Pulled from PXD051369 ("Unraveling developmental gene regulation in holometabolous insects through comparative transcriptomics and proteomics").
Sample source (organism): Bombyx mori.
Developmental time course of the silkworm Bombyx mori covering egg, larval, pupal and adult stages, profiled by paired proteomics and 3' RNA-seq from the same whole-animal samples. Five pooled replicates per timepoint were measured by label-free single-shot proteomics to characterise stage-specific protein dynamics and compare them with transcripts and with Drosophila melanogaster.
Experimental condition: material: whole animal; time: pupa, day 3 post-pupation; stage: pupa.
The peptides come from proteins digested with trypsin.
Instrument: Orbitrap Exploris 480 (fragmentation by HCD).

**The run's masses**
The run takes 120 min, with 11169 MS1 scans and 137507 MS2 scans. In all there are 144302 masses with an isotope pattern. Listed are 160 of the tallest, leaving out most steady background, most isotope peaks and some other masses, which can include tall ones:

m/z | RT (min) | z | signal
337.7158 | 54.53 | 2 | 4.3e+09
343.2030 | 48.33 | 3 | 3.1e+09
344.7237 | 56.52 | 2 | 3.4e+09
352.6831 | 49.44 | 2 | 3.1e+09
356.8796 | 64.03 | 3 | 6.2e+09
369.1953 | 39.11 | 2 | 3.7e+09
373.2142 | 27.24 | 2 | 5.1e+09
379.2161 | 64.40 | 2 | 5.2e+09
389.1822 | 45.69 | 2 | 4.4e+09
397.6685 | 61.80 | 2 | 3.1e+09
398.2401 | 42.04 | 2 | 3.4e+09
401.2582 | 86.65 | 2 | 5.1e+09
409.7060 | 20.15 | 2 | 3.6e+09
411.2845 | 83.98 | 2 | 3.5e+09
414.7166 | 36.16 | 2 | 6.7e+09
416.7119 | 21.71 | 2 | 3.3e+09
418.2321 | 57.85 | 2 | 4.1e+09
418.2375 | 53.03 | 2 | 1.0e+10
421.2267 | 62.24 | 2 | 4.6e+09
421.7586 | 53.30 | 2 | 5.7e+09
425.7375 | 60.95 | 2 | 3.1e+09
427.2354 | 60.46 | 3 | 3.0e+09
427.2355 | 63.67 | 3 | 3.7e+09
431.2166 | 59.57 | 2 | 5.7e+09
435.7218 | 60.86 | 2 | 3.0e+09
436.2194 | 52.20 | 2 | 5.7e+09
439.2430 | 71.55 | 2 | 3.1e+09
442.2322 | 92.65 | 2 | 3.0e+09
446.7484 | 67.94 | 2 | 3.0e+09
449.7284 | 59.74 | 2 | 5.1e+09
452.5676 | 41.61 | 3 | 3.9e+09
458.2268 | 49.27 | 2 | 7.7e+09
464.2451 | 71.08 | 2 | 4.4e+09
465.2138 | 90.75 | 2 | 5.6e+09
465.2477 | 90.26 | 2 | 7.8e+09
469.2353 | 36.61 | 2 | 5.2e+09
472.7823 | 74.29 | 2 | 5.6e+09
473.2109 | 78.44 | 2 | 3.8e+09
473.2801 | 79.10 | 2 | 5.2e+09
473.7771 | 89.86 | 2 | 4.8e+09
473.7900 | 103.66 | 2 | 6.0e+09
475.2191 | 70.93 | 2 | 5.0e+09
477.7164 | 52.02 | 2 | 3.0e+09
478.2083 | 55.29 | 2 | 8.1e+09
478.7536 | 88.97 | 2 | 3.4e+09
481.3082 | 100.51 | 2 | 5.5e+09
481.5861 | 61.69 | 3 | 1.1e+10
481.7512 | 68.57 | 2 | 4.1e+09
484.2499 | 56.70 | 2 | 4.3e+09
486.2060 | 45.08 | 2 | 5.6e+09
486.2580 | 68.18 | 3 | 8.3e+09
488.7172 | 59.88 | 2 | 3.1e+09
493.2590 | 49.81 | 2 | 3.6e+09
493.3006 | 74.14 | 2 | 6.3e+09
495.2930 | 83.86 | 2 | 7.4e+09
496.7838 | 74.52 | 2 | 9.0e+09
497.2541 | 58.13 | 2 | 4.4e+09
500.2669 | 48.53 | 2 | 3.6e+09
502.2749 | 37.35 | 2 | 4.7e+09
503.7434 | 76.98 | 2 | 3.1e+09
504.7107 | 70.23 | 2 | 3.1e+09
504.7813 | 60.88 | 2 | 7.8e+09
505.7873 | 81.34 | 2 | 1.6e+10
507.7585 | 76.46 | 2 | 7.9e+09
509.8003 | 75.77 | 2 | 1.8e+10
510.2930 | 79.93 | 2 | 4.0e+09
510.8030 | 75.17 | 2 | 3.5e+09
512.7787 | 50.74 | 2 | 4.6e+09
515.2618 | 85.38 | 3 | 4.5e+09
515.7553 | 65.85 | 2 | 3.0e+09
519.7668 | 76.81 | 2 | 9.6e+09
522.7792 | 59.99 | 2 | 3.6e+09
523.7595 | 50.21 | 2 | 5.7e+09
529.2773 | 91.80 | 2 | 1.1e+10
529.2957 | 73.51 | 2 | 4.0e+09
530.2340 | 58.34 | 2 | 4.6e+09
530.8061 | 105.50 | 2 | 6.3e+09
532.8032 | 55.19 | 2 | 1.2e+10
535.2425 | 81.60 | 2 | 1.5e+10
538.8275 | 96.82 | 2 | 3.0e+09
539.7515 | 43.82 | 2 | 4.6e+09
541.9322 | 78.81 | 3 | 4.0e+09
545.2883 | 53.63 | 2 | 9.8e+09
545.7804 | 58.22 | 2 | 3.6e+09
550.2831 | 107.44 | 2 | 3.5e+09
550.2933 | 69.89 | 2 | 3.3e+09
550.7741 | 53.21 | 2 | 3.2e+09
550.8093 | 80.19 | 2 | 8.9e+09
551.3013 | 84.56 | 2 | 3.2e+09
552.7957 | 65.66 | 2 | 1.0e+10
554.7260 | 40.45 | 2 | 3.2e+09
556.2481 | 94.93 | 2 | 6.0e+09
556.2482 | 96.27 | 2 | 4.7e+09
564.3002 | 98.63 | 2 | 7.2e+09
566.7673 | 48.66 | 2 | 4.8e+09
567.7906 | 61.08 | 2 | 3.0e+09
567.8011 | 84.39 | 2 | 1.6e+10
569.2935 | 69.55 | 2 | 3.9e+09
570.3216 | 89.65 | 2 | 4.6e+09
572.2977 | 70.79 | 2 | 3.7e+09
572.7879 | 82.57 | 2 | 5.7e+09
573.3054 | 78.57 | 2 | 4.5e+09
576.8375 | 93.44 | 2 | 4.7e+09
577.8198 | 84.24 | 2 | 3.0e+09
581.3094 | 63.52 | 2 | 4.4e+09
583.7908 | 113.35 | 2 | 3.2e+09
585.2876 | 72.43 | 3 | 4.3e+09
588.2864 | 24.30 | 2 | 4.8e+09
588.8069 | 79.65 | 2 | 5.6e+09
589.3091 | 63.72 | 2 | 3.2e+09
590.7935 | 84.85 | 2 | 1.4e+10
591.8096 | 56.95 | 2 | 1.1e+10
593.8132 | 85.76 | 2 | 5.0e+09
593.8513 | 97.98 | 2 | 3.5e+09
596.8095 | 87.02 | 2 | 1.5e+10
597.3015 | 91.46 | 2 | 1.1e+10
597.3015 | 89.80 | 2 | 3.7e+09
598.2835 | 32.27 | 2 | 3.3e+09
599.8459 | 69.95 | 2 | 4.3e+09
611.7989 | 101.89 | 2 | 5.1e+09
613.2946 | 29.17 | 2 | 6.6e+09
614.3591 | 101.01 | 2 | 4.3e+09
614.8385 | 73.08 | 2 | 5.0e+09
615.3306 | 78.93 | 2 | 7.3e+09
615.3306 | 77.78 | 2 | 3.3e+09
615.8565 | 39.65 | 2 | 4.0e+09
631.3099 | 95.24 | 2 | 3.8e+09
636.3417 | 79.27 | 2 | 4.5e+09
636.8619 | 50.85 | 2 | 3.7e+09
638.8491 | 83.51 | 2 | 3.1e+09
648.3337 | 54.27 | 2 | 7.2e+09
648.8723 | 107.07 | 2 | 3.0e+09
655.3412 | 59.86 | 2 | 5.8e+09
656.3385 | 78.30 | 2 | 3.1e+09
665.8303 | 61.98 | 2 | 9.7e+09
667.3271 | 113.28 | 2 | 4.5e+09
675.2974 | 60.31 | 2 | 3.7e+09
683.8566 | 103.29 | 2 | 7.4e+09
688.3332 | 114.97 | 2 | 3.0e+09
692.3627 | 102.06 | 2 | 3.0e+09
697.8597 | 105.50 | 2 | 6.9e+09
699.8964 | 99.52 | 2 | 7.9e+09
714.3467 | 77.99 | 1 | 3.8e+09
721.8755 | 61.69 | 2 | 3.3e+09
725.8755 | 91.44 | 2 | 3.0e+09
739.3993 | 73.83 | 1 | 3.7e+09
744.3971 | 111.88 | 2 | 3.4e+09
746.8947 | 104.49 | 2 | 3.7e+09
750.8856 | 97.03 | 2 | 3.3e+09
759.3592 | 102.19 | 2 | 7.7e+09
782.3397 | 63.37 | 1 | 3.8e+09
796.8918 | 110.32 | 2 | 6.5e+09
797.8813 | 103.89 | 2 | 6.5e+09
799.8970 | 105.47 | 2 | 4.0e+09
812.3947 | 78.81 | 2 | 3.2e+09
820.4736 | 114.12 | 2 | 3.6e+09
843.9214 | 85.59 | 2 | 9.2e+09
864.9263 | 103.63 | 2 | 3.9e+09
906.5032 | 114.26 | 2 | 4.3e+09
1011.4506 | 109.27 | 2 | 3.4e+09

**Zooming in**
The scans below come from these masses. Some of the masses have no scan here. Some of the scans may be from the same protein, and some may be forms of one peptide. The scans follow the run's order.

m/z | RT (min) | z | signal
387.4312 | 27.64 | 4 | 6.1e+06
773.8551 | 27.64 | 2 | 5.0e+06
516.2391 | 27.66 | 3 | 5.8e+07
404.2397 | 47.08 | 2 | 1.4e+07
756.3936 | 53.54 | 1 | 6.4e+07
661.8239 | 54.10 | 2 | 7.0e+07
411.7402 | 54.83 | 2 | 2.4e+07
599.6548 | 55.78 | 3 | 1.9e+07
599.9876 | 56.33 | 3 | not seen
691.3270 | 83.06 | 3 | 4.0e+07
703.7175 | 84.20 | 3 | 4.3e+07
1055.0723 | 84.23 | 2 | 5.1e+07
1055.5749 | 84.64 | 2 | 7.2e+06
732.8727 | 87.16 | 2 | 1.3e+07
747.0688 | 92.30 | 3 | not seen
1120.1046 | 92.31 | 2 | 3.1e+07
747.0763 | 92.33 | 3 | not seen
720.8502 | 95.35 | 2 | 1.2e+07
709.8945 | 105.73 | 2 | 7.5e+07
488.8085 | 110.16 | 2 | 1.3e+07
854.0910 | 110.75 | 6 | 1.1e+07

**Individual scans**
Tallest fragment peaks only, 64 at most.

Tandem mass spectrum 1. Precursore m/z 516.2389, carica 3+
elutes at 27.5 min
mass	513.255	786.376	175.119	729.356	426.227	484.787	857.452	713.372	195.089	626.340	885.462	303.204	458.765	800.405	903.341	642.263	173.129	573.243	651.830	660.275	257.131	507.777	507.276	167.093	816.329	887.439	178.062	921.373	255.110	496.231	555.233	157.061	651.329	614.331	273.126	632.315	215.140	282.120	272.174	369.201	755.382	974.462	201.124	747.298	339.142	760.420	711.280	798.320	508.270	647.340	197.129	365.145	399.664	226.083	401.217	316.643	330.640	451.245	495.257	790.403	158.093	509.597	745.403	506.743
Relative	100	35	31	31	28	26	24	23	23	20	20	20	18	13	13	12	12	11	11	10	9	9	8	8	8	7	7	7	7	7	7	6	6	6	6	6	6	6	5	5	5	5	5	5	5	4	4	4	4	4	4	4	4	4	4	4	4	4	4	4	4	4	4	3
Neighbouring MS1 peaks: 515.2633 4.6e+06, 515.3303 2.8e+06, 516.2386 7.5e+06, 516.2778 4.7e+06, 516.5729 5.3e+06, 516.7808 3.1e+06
Explained peaks: 158.09 -> y1-17 | 167.09 -> a2 | 173.13 -> SI-28 internal | 175.12 -> y1 | 195.09 -> b2 | 201.12 -> SI internal | 257.13 -> y5^2 | 282.12 -> b3 | 330.64 -> b7^2 | 339.14 -> b4 | 369.20 -> y3 | 426.23 -> y4 | 496.23 -> y5-17 | 513.26 -> y5 | 555.23 -> b6-18 | 573.24 -> b6 | 626.34 -> y6 | 642.26 -> b7-18 | 660.28 -> b7 | 713.37 -> y7 | 800.41 -> y8 | 816.33 -> b9-18 | 887.44 -> y9 | 921.37 -> b10 | 974.46 -> y10
Peptide call: GHSGSFSSSSISGGHR - 99%
Likely also present: DRITAGDGVK (2+, m/z 516.28): 303.20 -> y3 | 614.33 -> b6 | 647.34 -> y7 | 729.36 -> b7 | 760.42 -> y8 | 786.38 -> b8

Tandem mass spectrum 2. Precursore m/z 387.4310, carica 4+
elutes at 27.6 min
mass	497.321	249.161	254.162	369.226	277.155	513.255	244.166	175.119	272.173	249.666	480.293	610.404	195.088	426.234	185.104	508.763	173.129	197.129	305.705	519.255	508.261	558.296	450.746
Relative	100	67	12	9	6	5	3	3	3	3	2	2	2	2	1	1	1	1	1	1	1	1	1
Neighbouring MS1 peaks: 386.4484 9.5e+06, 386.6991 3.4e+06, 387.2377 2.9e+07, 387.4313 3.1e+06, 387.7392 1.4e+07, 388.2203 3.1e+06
The same neutral mass as scan 1, in a different charge state and at about the same time. The peaks in common include that scan's b2, y1 and y5.
Explained peaks: 175.12 -> y1 | 185.10 -> y3^2 | 195.09 -> b2 | 513.26 -> y5
Peptide call: GHSGSFSSSSISGGHR - 90%

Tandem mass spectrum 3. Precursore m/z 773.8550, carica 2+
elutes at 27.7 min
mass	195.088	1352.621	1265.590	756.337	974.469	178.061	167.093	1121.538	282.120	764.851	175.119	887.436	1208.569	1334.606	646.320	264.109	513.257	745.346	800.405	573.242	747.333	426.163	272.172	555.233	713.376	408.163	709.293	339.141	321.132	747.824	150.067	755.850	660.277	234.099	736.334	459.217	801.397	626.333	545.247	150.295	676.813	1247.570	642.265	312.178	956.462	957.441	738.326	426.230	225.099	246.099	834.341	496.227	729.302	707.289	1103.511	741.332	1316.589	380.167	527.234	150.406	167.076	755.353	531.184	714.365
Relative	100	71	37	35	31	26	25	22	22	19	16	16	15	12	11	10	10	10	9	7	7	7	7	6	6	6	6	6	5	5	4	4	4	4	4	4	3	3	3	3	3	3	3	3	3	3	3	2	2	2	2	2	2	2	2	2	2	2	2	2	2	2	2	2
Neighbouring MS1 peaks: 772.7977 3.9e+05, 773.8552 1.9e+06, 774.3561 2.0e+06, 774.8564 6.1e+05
Same neutral mass as scan 2, at another charge and at about the same time. The peaks in common include scan 2's b2, y1 and y5.
Explained peaks: 167.09 -> a2 | 175.12 -> y1 | 195.09 -> b2 | 225.10 -> HS internal | 264.11 -> b3-18 | 282.12 -> b3 | 312.18 -> y2 | 321.13 -> b4-18 | 339.14 -> b4 | 408.16 -> b5-18 | 496.23 -> y5-17 | 513.26 -> y5 | 545.25 -> a6 | 555.23 -> b6-18 | 573.24 -> b6 | 626.33 -> y6 | 642.27 -> b7-18 | 660.28 -> b7 | 676.81 -> y14^2 | 713.38 -> y7 | 729.30 -> b8-18 | 736.33 -> y15-18^2 | 745.35 -> y15^2 | 764.85 -> parent-18^2 | 800.41 -> y8 | 834.34 -> b9 | 887.44 -> y9 | 956.46 -> y10-18 | 957.44 -> y10-17 | 974.47 -> y10 | 1121.54 -> y11 | 1208.57 -> y12 | 1247.57 -> y13-18 | 1265.59 -> y13 | 1334.61 -> y14-18 | 1352.62 -> y14
Peptide call: GHSGSFSSSSISGGHR - 99%

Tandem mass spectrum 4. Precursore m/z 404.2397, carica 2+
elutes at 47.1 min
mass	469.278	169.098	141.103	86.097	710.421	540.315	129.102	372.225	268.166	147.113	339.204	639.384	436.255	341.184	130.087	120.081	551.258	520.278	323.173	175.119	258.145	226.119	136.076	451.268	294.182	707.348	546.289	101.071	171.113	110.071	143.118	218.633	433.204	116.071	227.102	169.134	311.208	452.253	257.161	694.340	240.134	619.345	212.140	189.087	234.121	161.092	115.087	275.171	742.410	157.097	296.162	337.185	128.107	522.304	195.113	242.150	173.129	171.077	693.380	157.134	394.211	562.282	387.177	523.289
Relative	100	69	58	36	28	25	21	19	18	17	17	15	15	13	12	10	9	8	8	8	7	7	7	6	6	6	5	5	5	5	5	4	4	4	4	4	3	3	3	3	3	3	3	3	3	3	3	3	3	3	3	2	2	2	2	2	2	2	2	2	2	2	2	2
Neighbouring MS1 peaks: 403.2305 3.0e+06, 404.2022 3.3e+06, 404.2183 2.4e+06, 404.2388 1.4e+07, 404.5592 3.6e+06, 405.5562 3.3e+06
Explained peaks: 101.07 -> Imm-Q | 129.10 -> y1-18 | 130.09 -> y1-17 | 141.10 -> a2 | 143.12 -> AV-28 internal | 147.11 -> y1 | 169.10 -> b2 | 171.11 -> AV internal | 195.11 -> PP internal | 226.12 -> PQ internal | 242.15 -> AVA internal | 257.16 -> y2-18 | 258.15 -> y2-17 | 268.17 -> b3 | 275.17 -> y2 | 311.21 -> a4 | 323.17 -> PPQ internal | 339.20 -> b4 | 372.23 -> y3 | 394.21 -> APPQ internal | 436.26 -> b5 | 451.27 -> y4-18 | 452.25 -> y4-17 | 469.28 -> y4 | 523.29 -> y5-17 | 540.32 -> y5 | 639.38 -> y6 | 710.42 -> y7
Peptide call: PAVAPPQK - 99%

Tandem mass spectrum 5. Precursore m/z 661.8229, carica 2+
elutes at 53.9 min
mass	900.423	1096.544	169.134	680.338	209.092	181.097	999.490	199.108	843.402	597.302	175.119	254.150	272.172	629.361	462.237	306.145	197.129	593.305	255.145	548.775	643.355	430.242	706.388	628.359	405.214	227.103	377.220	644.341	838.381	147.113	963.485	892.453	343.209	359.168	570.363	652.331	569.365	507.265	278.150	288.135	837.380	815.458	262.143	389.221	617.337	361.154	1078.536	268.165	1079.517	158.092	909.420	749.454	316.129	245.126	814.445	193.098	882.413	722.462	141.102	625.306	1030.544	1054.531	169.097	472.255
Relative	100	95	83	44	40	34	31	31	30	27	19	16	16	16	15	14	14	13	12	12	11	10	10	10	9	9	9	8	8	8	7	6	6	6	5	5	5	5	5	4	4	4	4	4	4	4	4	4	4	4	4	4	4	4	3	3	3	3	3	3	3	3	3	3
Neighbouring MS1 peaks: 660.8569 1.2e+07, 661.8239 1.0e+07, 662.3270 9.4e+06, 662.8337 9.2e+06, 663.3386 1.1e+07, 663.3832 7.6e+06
Explained peaks: 141.10 -> AP-28 internal | 158.09 -> y1-17 | 169.10 -> AP internal | 169.13 -> PV-28 internal | 175.12 -> y1 | 197.13 -> PV internal | 199.11 -> a2 | 209.09 -> b2-18 | 227.10 -> b2 | 254.15 -> PVG internal | 255.15 -> y2-17 | 272.17 -> y2 | 306.15 -> b3-18 | 343.21 -> y3 | 405.21 -> b4-18 | 430.24 -> y4 | 462.24 -> b5-18 | 548.78 -> y10^2 | 593.31 -> y5 | 597.30 -> y11^2 | 680.34 -> y6 | 843.40 -> y7 | 882.41 -> y8-18 | 900.42 -> y8 | 999.49 -> y9 | 1078.54 -> y10-18 | 1079.52 -> y10-17 | 1096.54 -> y10
Peptide call: EPPVGYSYSAPR - 99%

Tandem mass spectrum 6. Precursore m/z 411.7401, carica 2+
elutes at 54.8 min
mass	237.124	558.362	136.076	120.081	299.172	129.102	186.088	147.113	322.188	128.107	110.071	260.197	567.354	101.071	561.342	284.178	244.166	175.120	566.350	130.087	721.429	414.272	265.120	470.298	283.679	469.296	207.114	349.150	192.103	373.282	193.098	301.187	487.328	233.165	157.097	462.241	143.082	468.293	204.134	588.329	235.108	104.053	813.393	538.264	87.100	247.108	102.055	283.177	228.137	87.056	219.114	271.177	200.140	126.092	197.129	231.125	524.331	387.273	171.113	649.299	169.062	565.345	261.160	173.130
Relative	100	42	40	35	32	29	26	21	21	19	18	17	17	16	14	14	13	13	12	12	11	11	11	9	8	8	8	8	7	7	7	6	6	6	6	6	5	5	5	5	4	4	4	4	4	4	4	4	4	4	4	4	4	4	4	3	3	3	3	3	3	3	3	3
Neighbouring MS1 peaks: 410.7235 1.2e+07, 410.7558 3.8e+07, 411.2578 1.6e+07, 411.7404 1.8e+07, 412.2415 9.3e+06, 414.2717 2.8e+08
Explained peaks: 87.06 -> Imm-N | 129.10 -> y1-18 | 130.09 -> y1-17 | 136.08 -> Imm-Y | 147.11 -> y1 | 237.12 -> a2 | 244.17 -> y4^2 | 247.11 -> b2-18 | 260.20 -> y2 | 265.12 -> b2 | 299.17 -> ANL internal | 349.15 -> YAN internal | 373.28 -> y3 | 470.30 -> y4-17 | 487.33 -> y4 | 558.36 -> y5 | 721.43 -> y6
Peptide call: TYANLLK - 99%

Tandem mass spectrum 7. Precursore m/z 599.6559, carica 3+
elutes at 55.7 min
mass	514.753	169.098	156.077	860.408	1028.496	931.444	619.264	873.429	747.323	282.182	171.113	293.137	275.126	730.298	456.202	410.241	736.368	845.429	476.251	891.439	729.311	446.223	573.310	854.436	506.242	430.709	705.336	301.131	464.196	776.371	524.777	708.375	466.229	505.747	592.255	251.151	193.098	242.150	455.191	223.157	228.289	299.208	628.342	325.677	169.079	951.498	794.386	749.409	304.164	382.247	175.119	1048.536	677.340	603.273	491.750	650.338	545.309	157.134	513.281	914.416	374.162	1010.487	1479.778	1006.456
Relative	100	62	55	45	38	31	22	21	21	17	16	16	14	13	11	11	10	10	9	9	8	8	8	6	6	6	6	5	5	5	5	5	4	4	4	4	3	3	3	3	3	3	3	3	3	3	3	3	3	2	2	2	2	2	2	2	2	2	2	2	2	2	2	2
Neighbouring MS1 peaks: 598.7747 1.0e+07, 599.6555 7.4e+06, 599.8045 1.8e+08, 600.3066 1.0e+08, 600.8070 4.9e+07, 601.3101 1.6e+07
Explained peaks: 175.12 -> y1 | 223.16 -> a2 | 251.15 -> b2 | 325.68 -> b5^2 | 476.25 -> y8^2 | 513.28 -> b4 | 524.78 -> y9^2 | 628.34 -> y5 | 650.34 -> b5 | 749.41 -> b6 | 854.44 -> y7 | 951.50 -> y8 | 1048.54 -> y9
Peptide call: HIYVHVPPPEPVEQR - 90%

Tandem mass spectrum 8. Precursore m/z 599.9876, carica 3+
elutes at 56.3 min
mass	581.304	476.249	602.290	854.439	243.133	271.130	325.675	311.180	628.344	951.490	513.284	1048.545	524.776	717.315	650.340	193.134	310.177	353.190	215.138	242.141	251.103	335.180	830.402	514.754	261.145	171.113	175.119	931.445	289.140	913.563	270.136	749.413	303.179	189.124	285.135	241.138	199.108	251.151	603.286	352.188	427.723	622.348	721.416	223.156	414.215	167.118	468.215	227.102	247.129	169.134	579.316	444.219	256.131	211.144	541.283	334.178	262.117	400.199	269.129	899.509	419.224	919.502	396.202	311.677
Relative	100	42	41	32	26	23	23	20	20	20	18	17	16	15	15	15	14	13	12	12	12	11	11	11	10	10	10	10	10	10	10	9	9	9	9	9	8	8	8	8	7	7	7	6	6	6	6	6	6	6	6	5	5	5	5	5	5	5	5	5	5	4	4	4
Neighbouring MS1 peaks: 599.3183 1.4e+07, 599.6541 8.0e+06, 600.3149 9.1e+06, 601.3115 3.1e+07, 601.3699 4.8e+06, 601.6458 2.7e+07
Explained peaks: 175.12 -> y1 | 223.16 -> a2 | 251.15 -> b2 | 303.18 -> y2 | 325.68 -> b5^2 | 396.20 -> b3-18 | 400.20 -> YVH internal | 414.22 -> b3 | 427.72 -> y7^2 | 476.25 -> y8^2 | 513.28 -> b4 | 524.78 -> y9^2 | 622.35 -> a5 | 628.34 -> y5 | 650.34 -> b5 | 721.42 -> a6 | 749.41 -> b6 | 854.44 -> y7 | 951.49 -> y8 | 1048.55 -> y9
Peptide call: HIYVHVPPPEPVEQR picked at isotope +1 - 99%

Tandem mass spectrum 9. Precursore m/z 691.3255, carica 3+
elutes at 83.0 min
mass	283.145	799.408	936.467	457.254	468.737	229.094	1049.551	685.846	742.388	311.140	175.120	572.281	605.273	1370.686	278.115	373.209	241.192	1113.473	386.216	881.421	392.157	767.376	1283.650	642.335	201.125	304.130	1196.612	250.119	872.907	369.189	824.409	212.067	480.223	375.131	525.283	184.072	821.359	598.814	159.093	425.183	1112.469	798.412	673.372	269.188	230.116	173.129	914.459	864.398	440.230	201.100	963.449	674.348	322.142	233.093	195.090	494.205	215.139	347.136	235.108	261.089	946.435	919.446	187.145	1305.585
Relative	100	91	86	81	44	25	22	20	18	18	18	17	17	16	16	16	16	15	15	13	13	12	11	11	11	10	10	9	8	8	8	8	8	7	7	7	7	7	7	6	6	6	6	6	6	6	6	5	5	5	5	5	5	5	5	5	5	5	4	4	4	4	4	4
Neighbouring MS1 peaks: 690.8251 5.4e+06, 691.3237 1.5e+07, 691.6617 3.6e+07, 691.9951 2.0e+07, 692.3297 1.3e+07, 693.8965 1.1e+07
Explained peaks: 175.12 -> y1 | 195.09 -> HG internal | 201.10 -> NN-28 internal | 229.09 -> NN internal | 235.11 -> SF internal | 250.12 -> YN-28 internal | 278.12 -> YN internal | 283.15 -> a2 | 304.13 -> SSF-18 internal | 311.14 -> b2 | 322.14 -> SSF internal | 369.19 -> y3-17 | 386.22 -> y3 | 392.16 -> YNN internal | 425.18 -> b3 | 440.23 -> y4-17 | 457.25 -> y4 | 468.74 -> y9^2 | 525.28 -> y10^2 | 572.28 -> y5 | 598.81 -> y11^2 | 642.34 -> y12^2 | 685.85 -> y13^2 | 742.39 -> y7 | 767.38 -> y14^2 | 799.41 -> y8 | 872.91 -> y16-17^2 | 881.42 -> y16^2 | 919.45 -> y9-17 | 936.47 -> y9 | 1049.55 -> y10 | 1196.61 -> y11 | 1283.65 -> y12 | 1370.69 -> y13
Peptide call: FYNNYSSFIHGGLDAPNR - 99%

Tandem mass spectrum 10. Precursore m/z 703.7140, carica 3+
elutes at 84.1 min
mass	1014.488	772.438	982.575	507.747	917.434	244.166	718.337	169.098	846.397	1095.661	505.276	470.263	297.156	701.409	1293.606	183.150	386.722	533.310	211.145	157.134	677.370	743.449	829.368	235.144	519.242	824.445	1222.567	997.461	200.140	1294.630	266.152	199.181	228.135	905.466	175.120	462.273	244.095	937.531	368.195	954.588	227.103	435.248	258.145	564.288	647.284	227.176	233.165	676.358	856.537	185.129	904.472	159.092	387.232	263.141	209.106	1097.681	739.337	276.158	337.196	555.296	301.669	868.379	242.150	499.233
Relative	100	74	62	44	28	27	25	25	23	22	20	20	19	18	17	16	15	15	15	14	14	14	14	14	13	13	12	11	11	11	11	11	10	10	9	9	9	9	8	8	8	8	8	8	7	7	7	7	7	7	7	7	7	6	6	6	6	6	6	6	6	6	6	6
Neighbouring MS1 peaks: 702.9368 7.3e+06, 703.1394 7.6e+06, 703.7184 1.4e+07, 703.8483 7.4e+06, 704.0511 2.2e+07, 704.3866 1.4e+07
Explained peaks: 169.10 -> b2 | 183.15 -> PI-28 internal | 199.18 -> II-28 internal | 211.15 -> PI internal | 227.18 -> II internal | 244.10 -> NE internal | 258.15 -> y2-18 | 266.15 -> PAP internal | 276.16 -> y2 | 297.16 -> PAQ internal | 368.20 -> PAQA internal | 462.27 -> PPAPV internal | 499.23 -> y9-17^2 | 505.28 -> b6 | 507.75 -> y9^2 | 519.24 -> y4 | 533.31 -> PPAPVA internal | 564.29 -> y10^2 | 718.34 -> y6 | 772.44 -> b9 | 829.37 -> y7-17 | 846.40 -> y7 | 917.43 -> y8 | 982.58 -> b11 | 997.46 -> y9-17 | 1014.49 -> y9 | 1095.66 -> b12
Peptide call: APAPPAPVAPIIPAQAQNEEK - 99%

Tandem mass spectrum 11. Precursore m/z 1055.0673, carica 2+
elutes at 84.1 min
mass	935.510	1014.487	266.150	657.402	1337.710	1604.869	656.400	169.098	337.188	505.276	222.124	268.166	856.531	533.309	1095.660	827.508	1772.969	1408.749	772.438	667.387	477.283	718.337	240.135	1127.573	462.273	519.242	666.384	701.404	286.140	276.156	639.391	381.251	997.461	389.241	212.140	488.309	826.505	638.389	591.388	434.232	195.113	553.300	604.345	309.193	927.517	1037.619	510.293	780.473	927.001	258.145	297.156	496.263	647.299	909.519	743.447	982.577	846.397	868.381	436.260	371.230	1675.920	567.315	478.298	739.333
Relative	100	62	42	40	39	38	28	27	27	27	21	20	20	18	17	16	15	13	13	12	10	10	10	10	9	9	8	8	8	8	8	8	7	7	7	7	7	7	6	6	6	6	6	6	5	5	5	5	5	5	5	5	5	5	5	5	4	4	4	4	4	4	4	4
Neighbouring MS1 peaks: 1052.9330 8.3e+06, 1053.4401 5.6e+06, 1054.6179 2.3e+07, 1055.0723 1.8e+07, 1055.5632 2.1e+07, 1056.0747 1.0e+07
Same neutral mass as scan 10, at another charge and at about the same time. Recurring here: that scan's b9, b11, b12, y2, y4, y6, y7 and y9.
Explained peaks: 169.10 -> b2 | 195.11 -> PP internal | 212.14 -> a3 | 222.12 -> b3-18 | 240.14 -> b3 | 258.15 -> y2-18 | 266.15 -> PAP internal | 268.17 -> APV internal | 276.16 -> y2 | 297.16 -> PAQ internal | 309.19 -> a4 | 337.19 -> b4 | 381.25 -> VAPI internal | 436.26 -> PAPVA internal | 462.27 -> PPAPV internal | 477.28 -> a6 | 505.28 -> b6 | 519.24 -> y4 | 533.31 -> PPAPVA internal | 591.39 -> PVAPII internal | 647.30 -> y5 | 701.40 -> b8 | 718.34 -> y6 | 772.44 -> b9 | 846.40 -> y7 | 927.00 -> y18-17^2 | 935.51 -> y18^2 | 982.58 -> b11 | 997.46 -> y9-17 | 1014.49 -> y9 | 1095.66 -> b12 | 1127.57 -> y10 | 1337.71 -> y12 | 1408.75 -> y13 | 1604.87 -> y15 | 1675.92 -> y16 | 1772.97 -> y17
Peptide call: APAPPAPVAPIIPAQAQNEEK - 99%

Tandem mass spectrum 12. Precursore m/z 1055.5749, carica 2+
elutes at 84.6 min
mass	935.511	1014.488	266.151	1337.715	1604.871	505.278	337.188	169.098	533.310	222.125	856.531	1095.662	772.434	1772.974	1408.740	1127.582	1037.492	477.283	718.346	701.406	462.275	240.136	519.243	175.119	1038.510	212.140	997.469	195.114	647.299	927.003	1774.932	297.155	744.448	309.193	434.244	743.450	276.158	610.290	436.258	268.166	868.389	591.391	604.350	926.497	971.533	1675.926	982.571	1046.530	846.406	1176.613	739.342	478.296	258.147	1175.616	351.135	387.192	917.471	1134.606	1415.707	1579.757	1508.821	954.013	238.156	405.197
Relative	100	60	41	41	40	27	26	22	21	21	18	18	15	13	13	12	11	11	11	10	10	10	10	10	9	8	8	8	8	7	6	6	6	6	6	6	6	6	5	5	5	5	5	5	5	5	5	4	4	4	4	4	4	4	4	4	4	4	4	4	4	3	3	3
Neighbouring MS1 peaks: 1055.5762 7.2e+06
Explained peaks: 169.10 -> b2 | 195.11 -> PP internal | 212.14 -> a3 | 222.13 -> b3-18 | 240.14 -> b3 | 258.15 -> y2-18 | 266.15 -> PAP internal | 268.17 -> APV internal | 276.16 -> y2 | 297.16 -> PAQ internal | 309.19 -> a4 | 337.19 -> b4 | 387.19 -> y3-18 | 405.20 -> y3 | 434.24 -> b5 | 436.26 -> PAPVA internal | 462.28 -> PPAPV internal | 477.28 -> a6 | 505.28 -> b6 | 519.24 -> y4 | 533.31 -> PPAPVA internal | 591.39 -> PVAPII internal | 647.30 -> y5 | 701.41 -> b8 | 718.35 -> y6 | 744.45 -> a9 | 772.43 -> b9 | 846.41 -> y7 | 926.50 -> y18-18^2 | 927.00 -> y18-17^2 | 935.51 -> y18^2 | 982.57 -> b11 | 997.47 -> y9-17 | 1014.49 -> y9 | 1095.66 -> b12 | 1127.58 -> y10 | 1337.72 -> y12 | 1408.74 -> y13 | 1604.87 -> y15 | 1675.93 -> y16 | 1772.97 -> y17
Peptide call: APAPPAPVAPIIPAQAQNEEK picked at isotope +1 - 99%

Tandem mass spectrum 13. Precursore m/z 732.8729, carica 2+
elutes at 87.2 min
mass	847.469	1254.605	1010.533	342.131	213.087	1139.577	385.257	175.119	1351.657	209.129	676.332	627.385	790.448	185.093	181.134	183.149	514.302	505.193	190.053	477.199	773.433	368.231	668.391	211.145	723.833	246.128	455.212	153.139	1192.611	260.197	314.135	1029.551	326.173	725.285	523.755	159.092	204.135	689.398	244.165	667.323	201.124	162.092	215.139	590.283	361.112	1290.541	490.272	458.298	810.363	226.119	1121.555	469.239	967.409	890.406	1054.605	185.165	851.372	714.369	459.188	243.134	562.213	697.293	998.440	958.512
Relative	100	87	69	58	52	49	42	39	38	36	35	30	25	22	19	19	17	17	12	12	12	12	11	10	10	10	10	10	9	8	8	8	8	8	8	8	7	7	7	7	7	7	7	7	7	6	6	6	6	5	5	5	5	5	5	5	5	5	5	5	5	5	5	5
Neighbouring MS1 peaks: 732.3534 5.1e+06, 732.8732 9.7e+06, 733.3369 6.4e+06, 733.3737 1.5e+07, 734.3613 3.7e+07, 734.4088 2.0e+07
Explained peaks: 175.12 -> y1 | 183.15 -> a2 | 185.09 -> PD-28 internal | 211.15 -> b2 | 213.09 -> PD internal | 215.14 -> LE-28 internal | 243.13 -> LE internal | 326.17 -> b3 | 342.13 -> PDE internal | 368.23 -> y3-17 | 385.26 -> y3 | 455.21 -> b4 | 505.19 -> PDEY internal | 514.30 -> y4 | 562.21 -> PDEYG internal | 627.39 -> y5 | 667.32 -> y11-18^2 | 676.33 -> y11^2 | 725.29 -> PDEYGY internal | 790.45 -> y6 | 847.47 -> y7 | 1010.53 -> y8 | 1139.58 -> y9 | 1254.61 -> y10 | 1351.66 -> y11
Peptide call: IPDEYGYLEPIR - 99%

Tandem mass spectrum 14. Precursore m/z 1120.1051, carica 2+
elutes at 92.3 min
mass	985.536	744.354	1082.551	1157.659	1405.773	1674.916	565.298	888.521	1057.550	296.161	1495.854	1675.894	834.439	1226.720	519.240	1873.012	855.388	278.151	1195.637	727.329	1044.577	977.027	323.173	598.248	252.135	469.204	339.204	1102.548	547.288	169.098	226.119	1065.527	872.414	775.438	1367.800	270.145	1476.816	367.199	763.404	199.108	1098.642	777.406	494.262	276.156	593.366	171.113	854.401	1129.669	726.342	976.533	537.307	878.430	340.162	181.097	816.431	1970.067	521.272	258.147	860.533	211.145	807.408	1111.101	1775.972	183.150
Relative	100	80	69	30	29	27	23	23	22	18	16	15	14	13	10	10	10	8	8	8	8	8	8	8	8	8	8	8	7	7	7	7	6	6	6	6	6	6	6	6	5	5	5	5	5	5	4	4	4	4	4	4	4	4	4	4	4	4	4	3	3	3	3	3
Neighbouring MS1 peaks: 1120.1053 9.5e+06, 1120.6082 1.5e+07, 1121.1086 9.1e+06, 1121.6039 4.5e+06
Explained peaks: 169.10 -> b2 | 171.11 -> PT-28 internal | 181.10 -> PT-18 internal | 183.15 -> PI-28 internal | 199.11 -> PT internal | 211.15 -> PI internal | 226.12 -> QP internal | 252.14 -> b3-18 | 258.15 -> y2-18 | 270.15 -> b3 | 276.16 -> y2 | 278.15 -> PTP-18 internal | 296.16 -> PTP internal | 339.20 -> a4 | 340.16 -> PQN internal | 367.20 -> b4 | 469.20 -> PQNE internal | 494.26 -> PTPPT internal | 519.24 -> y4 | 537.31 -> a6 | 547.29 -> b6-18 | 565.30 -> b6 | 593.37 -> PTAPII internal | 598.25 -> PQNEE internal | 726.34 -> y6-18 | 727.33 -> y6-17 | 744.35 -> y6 | 763.40 -> b8 | 816.43 -> b9-18 | 834.44 -> b9 | 854.40 -> y7-18 | 855.39 -> y7-17 | 872.41 -> y7 | 976.53 -> y18-18^2 | 977.03 -> y18-17^2 | 985.54 -> y18^2 | 1044.58 -> b11 | 1065.53 -> y9-17 | 1082.55 -> y9 | 1111.10 -> parent-18^2 | 1129.67 -> a12 | 1157.66 -> b12 | 1195.64 -> y10 | 1367.80 -> b14 | 1405.77 -> y12 | 1476.82 -> y13 | 1495.85 -> b15 | 1674.92 -> y15 | 1775.97 -> y16 | 1873.01 -> y17 | 1970.07 -> y18
Peptide call: APTPPTPTAPIIPIQPQNEEK - 99%

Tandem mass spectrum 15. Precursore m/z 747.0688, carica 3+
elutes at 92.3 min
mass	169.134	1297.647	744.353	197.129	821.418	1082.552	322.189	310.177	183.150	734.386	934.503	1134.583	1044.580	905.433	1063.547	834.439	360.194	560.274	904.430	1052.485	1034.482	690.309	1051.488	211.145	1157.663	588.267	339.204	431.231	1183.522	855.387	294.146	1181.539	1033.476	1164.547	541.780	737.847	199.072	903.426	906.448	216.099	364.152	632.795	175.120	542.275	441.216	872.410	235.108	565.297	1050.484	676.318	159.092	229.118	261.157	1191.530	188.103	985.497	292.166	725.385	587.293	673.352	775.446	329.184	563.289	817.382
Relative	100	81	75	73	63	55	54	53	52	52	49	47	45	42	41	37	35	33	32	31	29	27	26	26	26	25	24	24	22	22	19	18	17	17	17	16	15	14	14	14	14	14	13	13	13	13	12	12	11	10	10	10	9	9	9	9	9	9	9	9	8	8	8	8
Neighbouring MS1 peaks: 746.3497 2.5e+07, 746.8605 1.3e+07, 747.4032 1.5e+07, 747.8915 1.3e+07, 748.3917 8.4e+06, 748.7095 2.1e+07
Same neutral mass as scan 14, in a different charge state and at about the same time. Shared peaks include that scan's b6, b9, b11, b12, y6, y7 and y9.
Explained peaks: 541.78 -> y9^2 | 565.30 -> b6 | 744.35 -> y6 | 834.44 -> b9 | 855.39 -> y7-17 | 872.41 -> y7 | 985.50 -> y8 | 1044.58 -> b11 | 1082.55 -> y9 | 1157.66 -> b12
Peptide call: APTPPTPTAPIIPIQPQNEEK - 90%

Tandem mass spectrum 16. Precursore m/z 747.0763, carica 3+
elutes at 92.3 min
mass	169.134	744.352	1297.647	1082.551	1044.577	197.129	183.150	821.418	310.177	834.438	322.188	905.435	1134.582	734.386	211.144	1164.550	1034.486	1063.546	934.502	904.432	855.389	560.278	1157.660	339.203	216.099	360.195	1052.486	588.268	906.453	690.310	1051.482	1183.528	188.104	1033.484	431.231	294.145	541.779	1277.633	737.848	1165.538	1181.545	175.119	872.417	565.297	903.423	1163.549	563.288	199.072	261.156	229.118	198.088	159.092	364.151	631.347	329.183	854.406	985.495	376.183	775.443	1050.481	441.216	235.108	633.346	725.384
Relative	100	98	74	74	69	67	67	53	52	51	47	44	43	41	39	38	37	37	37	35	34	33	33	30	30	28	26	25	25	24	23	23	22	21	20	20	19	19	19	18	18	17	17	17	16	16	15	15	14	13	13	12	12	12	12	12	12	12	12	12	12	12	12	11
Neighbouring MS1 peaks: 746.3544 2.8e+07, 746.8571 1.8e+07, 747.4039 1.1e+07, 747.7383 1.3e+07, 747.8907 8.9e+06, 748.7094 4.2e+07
The same neutral mass as scan 14, at another charge and at about the same time. Recurring here: scan 14's b6, b9, b11, b12, y6, y7 and y9.
Explained peaks: 339.20 -> PIQ internal | 541.78 -> y9^2 | 565.30 -> b6 | 744.35 -> y6 | 834.44 -> b9 | 854.41 -> y7-18 | 855.39 -> y7-17 | 872.42 -> y7 | 985.50 -> y8 | 1044.58 -> b11 | 1082.55 -> y9 | 1157.66 -> b12
Peptide call: APTPPTPTAPIIPIQPQNEEK - 90%
Likely also present: NTLEEC[Carbamidomethyl]LAALDGGK (2+, m/z 745.86): 216.10 -> b2 | 261.16 -> y3 | 329.18 -> b3 | 376.18 -> y4 | 631.35 -> y7

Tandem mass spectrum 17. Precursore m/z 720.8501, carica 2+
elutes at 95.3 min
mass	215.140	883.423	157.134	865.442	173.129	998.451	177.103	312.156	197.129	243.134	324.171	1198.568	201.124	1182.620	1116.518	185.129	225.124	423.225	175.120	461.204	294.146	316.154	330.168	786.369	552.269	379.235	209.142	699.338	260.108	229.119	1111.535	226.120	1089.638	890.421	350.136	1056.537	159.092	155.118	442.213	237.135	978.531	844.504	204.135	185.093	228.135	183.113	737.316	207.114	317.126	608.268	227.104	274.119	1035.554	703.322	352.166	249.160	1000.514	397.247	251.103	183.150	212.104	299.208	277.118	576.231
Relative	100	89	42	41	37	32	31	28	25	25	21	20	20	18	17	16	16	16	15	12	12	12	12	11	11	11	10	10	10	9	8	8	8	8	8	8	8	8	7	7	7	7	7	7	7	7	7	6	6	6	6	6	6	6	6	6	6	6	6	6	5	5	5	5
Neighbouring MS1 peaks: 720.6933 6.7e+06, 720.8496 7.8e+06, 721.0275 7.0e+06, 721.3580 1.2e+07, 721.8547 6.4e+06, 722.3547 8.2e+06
Explained peaks: 173.13 -> LS-28 internal | 183.11 -> LS-18 internal | 185.09 -> PS internal | 201.12 -> LS internal | 215.14 -> a2 | 225.12 -> b2-18 | 229.12 -> ID internal | 243.13 -> b2 | 277.12 -> FE internal | 312.16 -> b3-18 | 316.15 -> SID internal | 330.17 -> b3 | 423.23 -> y3 | 442.21 -> y7^2 | 461.20 -> PSFE internal | 552.27 -> y4 | 699.34 -> y5 | 737.32 -> PSFEFE internal | 786.37 -> y6 | 883.42 -> y7 | 998.45 -> y8 | 1111.54 -> y9 | 1198.57 -> y10
Peptide call: ELSIDPSFEFEK - 99%

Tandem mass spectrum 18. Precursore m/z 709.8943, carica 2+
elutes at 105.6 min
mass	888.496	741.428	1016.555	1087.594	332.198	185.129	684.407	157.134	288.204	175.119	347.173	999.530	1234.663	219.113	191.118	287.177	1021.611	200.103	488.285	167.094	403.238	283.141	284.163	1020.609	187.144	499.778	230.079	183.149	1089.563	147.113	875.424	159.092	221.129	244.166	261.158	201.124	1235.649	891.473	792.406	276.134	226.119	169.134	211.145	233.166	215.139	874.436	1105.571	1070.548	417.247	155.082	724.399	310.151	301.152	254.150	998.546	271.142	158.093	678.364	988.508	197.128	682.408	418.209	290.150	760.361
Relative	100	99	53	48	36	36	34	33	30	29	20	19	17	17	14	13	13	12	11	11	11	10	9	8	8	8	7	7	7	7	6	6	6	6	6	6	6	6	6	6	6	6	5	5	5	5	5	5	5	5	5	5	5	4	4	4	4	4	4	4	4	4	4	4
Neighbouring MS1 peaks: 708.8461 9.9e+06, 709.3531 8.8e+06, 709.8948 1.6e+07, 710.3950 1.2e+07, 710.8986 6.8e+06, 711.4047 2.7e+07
Explained peaks: 155.08 -> GP internal | 157.13 -> a2 | 158.09 -> y1-17 | 169.13 -> PV-28 internal | 175.12 -> y1 | 185.13 -> b2 | 191.12 -> FA-28 internal | 197.13 -> PV internal | 200.10 -> AQ internal | 219.11 -> FA internal | 233.17 -> LF-28 internal | 254.15 -> GPV internal | 261.16 -> LF internal | 276.13 -> QF internal | 288.20 -> y2 | 332.20 -> b3 | 347.17 -> FAQ internal | 403.24 -> b4 | 417.25 -> y3 | 488.29 -> y4 | 499.78 -> y9-18^2 | 678.36 -> b6 | 684.41 -> y6 | 724.40 -> y7-17 | 741.43 -> y7 | 888.50 -> y8 | 998.55 -> y9-18 | 999.53 -> y9-17 | 1016.56 -> y9 | 1087.59 -> y10 | 1234.66 -> y11
Peptide call: ALFAQFGPVAELR - 99%

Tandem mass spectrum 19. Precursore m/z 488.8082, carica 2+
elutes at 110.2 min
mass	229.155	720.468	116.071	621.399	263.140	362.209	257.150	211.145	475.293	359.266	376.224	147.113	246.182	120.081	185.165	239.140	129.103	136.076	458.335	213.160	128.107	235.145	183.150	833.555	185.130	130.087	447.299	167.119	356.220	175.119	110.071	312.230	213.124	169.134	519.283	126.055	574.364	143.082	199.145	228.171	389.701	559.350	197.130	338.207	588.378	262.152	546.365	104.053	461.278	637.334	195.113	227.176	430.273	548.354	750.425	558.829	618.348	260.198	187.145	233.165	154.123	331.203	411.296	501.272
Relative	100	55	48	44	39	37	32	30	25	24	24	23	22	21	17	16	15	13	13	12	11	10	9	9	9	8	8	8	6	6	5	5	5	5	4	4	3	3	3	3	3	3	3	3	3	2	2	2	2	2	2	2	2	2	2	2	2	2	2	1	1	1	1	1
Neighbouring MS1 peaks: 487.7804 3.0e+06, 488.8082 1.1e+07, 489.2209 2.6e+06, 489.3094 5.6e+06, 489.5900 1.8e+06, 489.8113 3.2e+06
Explained peaks: 116.07 -> a1 | 129.10 -> y1-18 | 130.09 -> y1-17 | 136.08 -> Imm-Y | 147.11 -> y1 | 185.17 -> LV-28 internal | 213.16 -> LV internal | 228.17 -> y2-18 | 229.16 -> a2 | 235.15 -> VY-28 internal | 239.14 -> b2-18 | 246.18 -> y2 | 257.15 -> b2 | 263.14 -> VY internal | 312.23 -> VLV internal | 338.21 -> b3-18 | 356.22 -> b3 | 359.27 -> y3 | 362.21 -> VYV internal | 376.22 -> LVY internal | 458.34 -> y4 | 475.29 -> LVYV internal | 501.27 -> b4-18 | 519.28 -> b4 | 618.35 -> b5 | 621.40 -> y5 | 720.47 -> y6 | 833.56 -> y7
Peptide call: [Acetyl]-TLVYVLVK - 85%

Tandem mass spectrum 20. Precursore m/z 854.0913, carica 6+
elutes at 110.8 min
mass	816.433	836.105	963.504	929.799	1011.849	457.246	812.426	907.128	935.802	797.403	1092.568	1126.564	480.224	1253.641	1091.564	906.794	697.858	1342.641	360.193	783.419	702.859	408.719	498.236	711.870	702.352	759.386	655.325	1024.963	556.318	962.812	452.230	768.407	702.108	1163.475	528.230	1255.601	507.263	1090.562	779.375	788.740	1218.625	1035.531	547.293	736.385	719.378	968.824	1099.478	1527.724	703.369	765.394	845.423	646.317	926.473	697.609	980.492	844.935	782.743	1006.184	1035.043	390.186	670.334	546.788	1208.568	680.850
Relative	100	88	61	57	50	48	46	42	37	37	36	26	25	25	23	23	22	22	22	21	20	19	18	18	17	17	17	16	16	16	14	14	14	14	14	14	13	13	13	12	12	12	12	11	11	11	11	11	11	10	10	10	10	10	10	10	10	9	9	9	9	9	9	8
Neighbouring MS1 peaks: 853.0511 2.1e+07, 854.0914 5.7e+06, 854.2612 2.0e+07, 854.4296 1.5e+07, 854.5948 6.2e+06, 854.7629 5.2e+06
Explained peaks: -
Peptide call: unassigned

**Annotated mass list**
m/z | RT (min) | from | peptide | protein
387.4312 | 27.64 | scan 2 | GHSGSFSSSSISGGHR | BmGRP1
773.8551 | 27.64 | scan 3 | GHSGSFSSSSISGGHR | BmGRP1
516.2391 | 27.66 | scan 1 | GHSGSFSSSSISGGHR | BmGRP1
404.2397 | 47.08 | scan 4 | PAVAPPQK | BmGRP1
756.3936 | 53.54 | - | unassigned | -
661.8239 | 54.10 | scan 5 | EPPVGYSYSAPR | BmGRP1
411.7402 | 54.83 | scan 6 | TYANLLK | Ras GTPase-activating protein-binding protein 2 (A0A8R2QW20)
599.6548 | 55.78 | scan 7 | HIYVHVPPPEPVEQR | BmGRP1
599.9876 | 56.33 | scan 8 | HIYVHVPPPEPVEQR picked at isotope +1 | BmGRP1
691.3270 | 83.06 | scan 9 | FYNNYSSFIHGGLDAPNR | Ras GTPase-activating protein-binding protein 2 (A0A8R2QW20)
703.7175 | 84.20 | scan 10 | APAPPAPVAPIIPAQAQNEEK | a variant or close relative of BmGRP1
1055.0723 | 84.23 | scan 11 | APAPPAPVAPIIPAQAQNEEK | a variant or close relative of BmGRP1
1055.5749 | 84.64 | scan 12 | APAPPAPVAPIIPAQAQNEEK picked at isotope +1 | a variant or close relative of BmGRP1
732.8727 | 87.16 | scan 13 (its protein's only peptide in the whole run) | IPDEYGYLEPIR | Protein Skeletor (A0A8R2RB11) (rests on one peptide)
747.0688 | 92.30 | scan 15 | APTPPTPTAPIIPIQPQNEEK | BmGRP1
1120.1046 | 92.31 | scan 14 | APTPPTPTAPIIPIQPQNEEK | BmGRP1
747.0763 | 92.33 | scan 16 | APTPPTPTAPIIPIQPQNEEK | BmGRP1
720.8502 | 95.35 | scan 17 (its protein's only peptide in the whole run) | ELSIDPSFEFEK | Probable ribosome biogenesis protein RLP24 (Q1HPV0) (rests on one peptide)
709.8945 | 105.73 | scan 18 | ALFAQFGPVAELR | Ras GTPase-activating protein-binding protein 2 (A0A8R2QW20)
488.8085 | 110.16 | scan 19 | [Acetyl]-TLVYVLVK | BmGRP1
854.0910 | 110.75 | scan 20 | unassigned | -

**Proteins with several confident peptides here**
- Scans 1, 2, 3, 4, 5, 7, 8, 10, 11, 12, 14, 15, 16 and 19: 7 peptides of Glycine rich protein (BmGRP1, Q4LEQ9) or of its close relatives.
- Scans 6, 9 and 18: 3 peptides of Ras GTPase-activating protein-binding protein 2 (A0A8R2QW20). These scans cover residues 34-51, 272-278 and 341-353 of its 433 residues.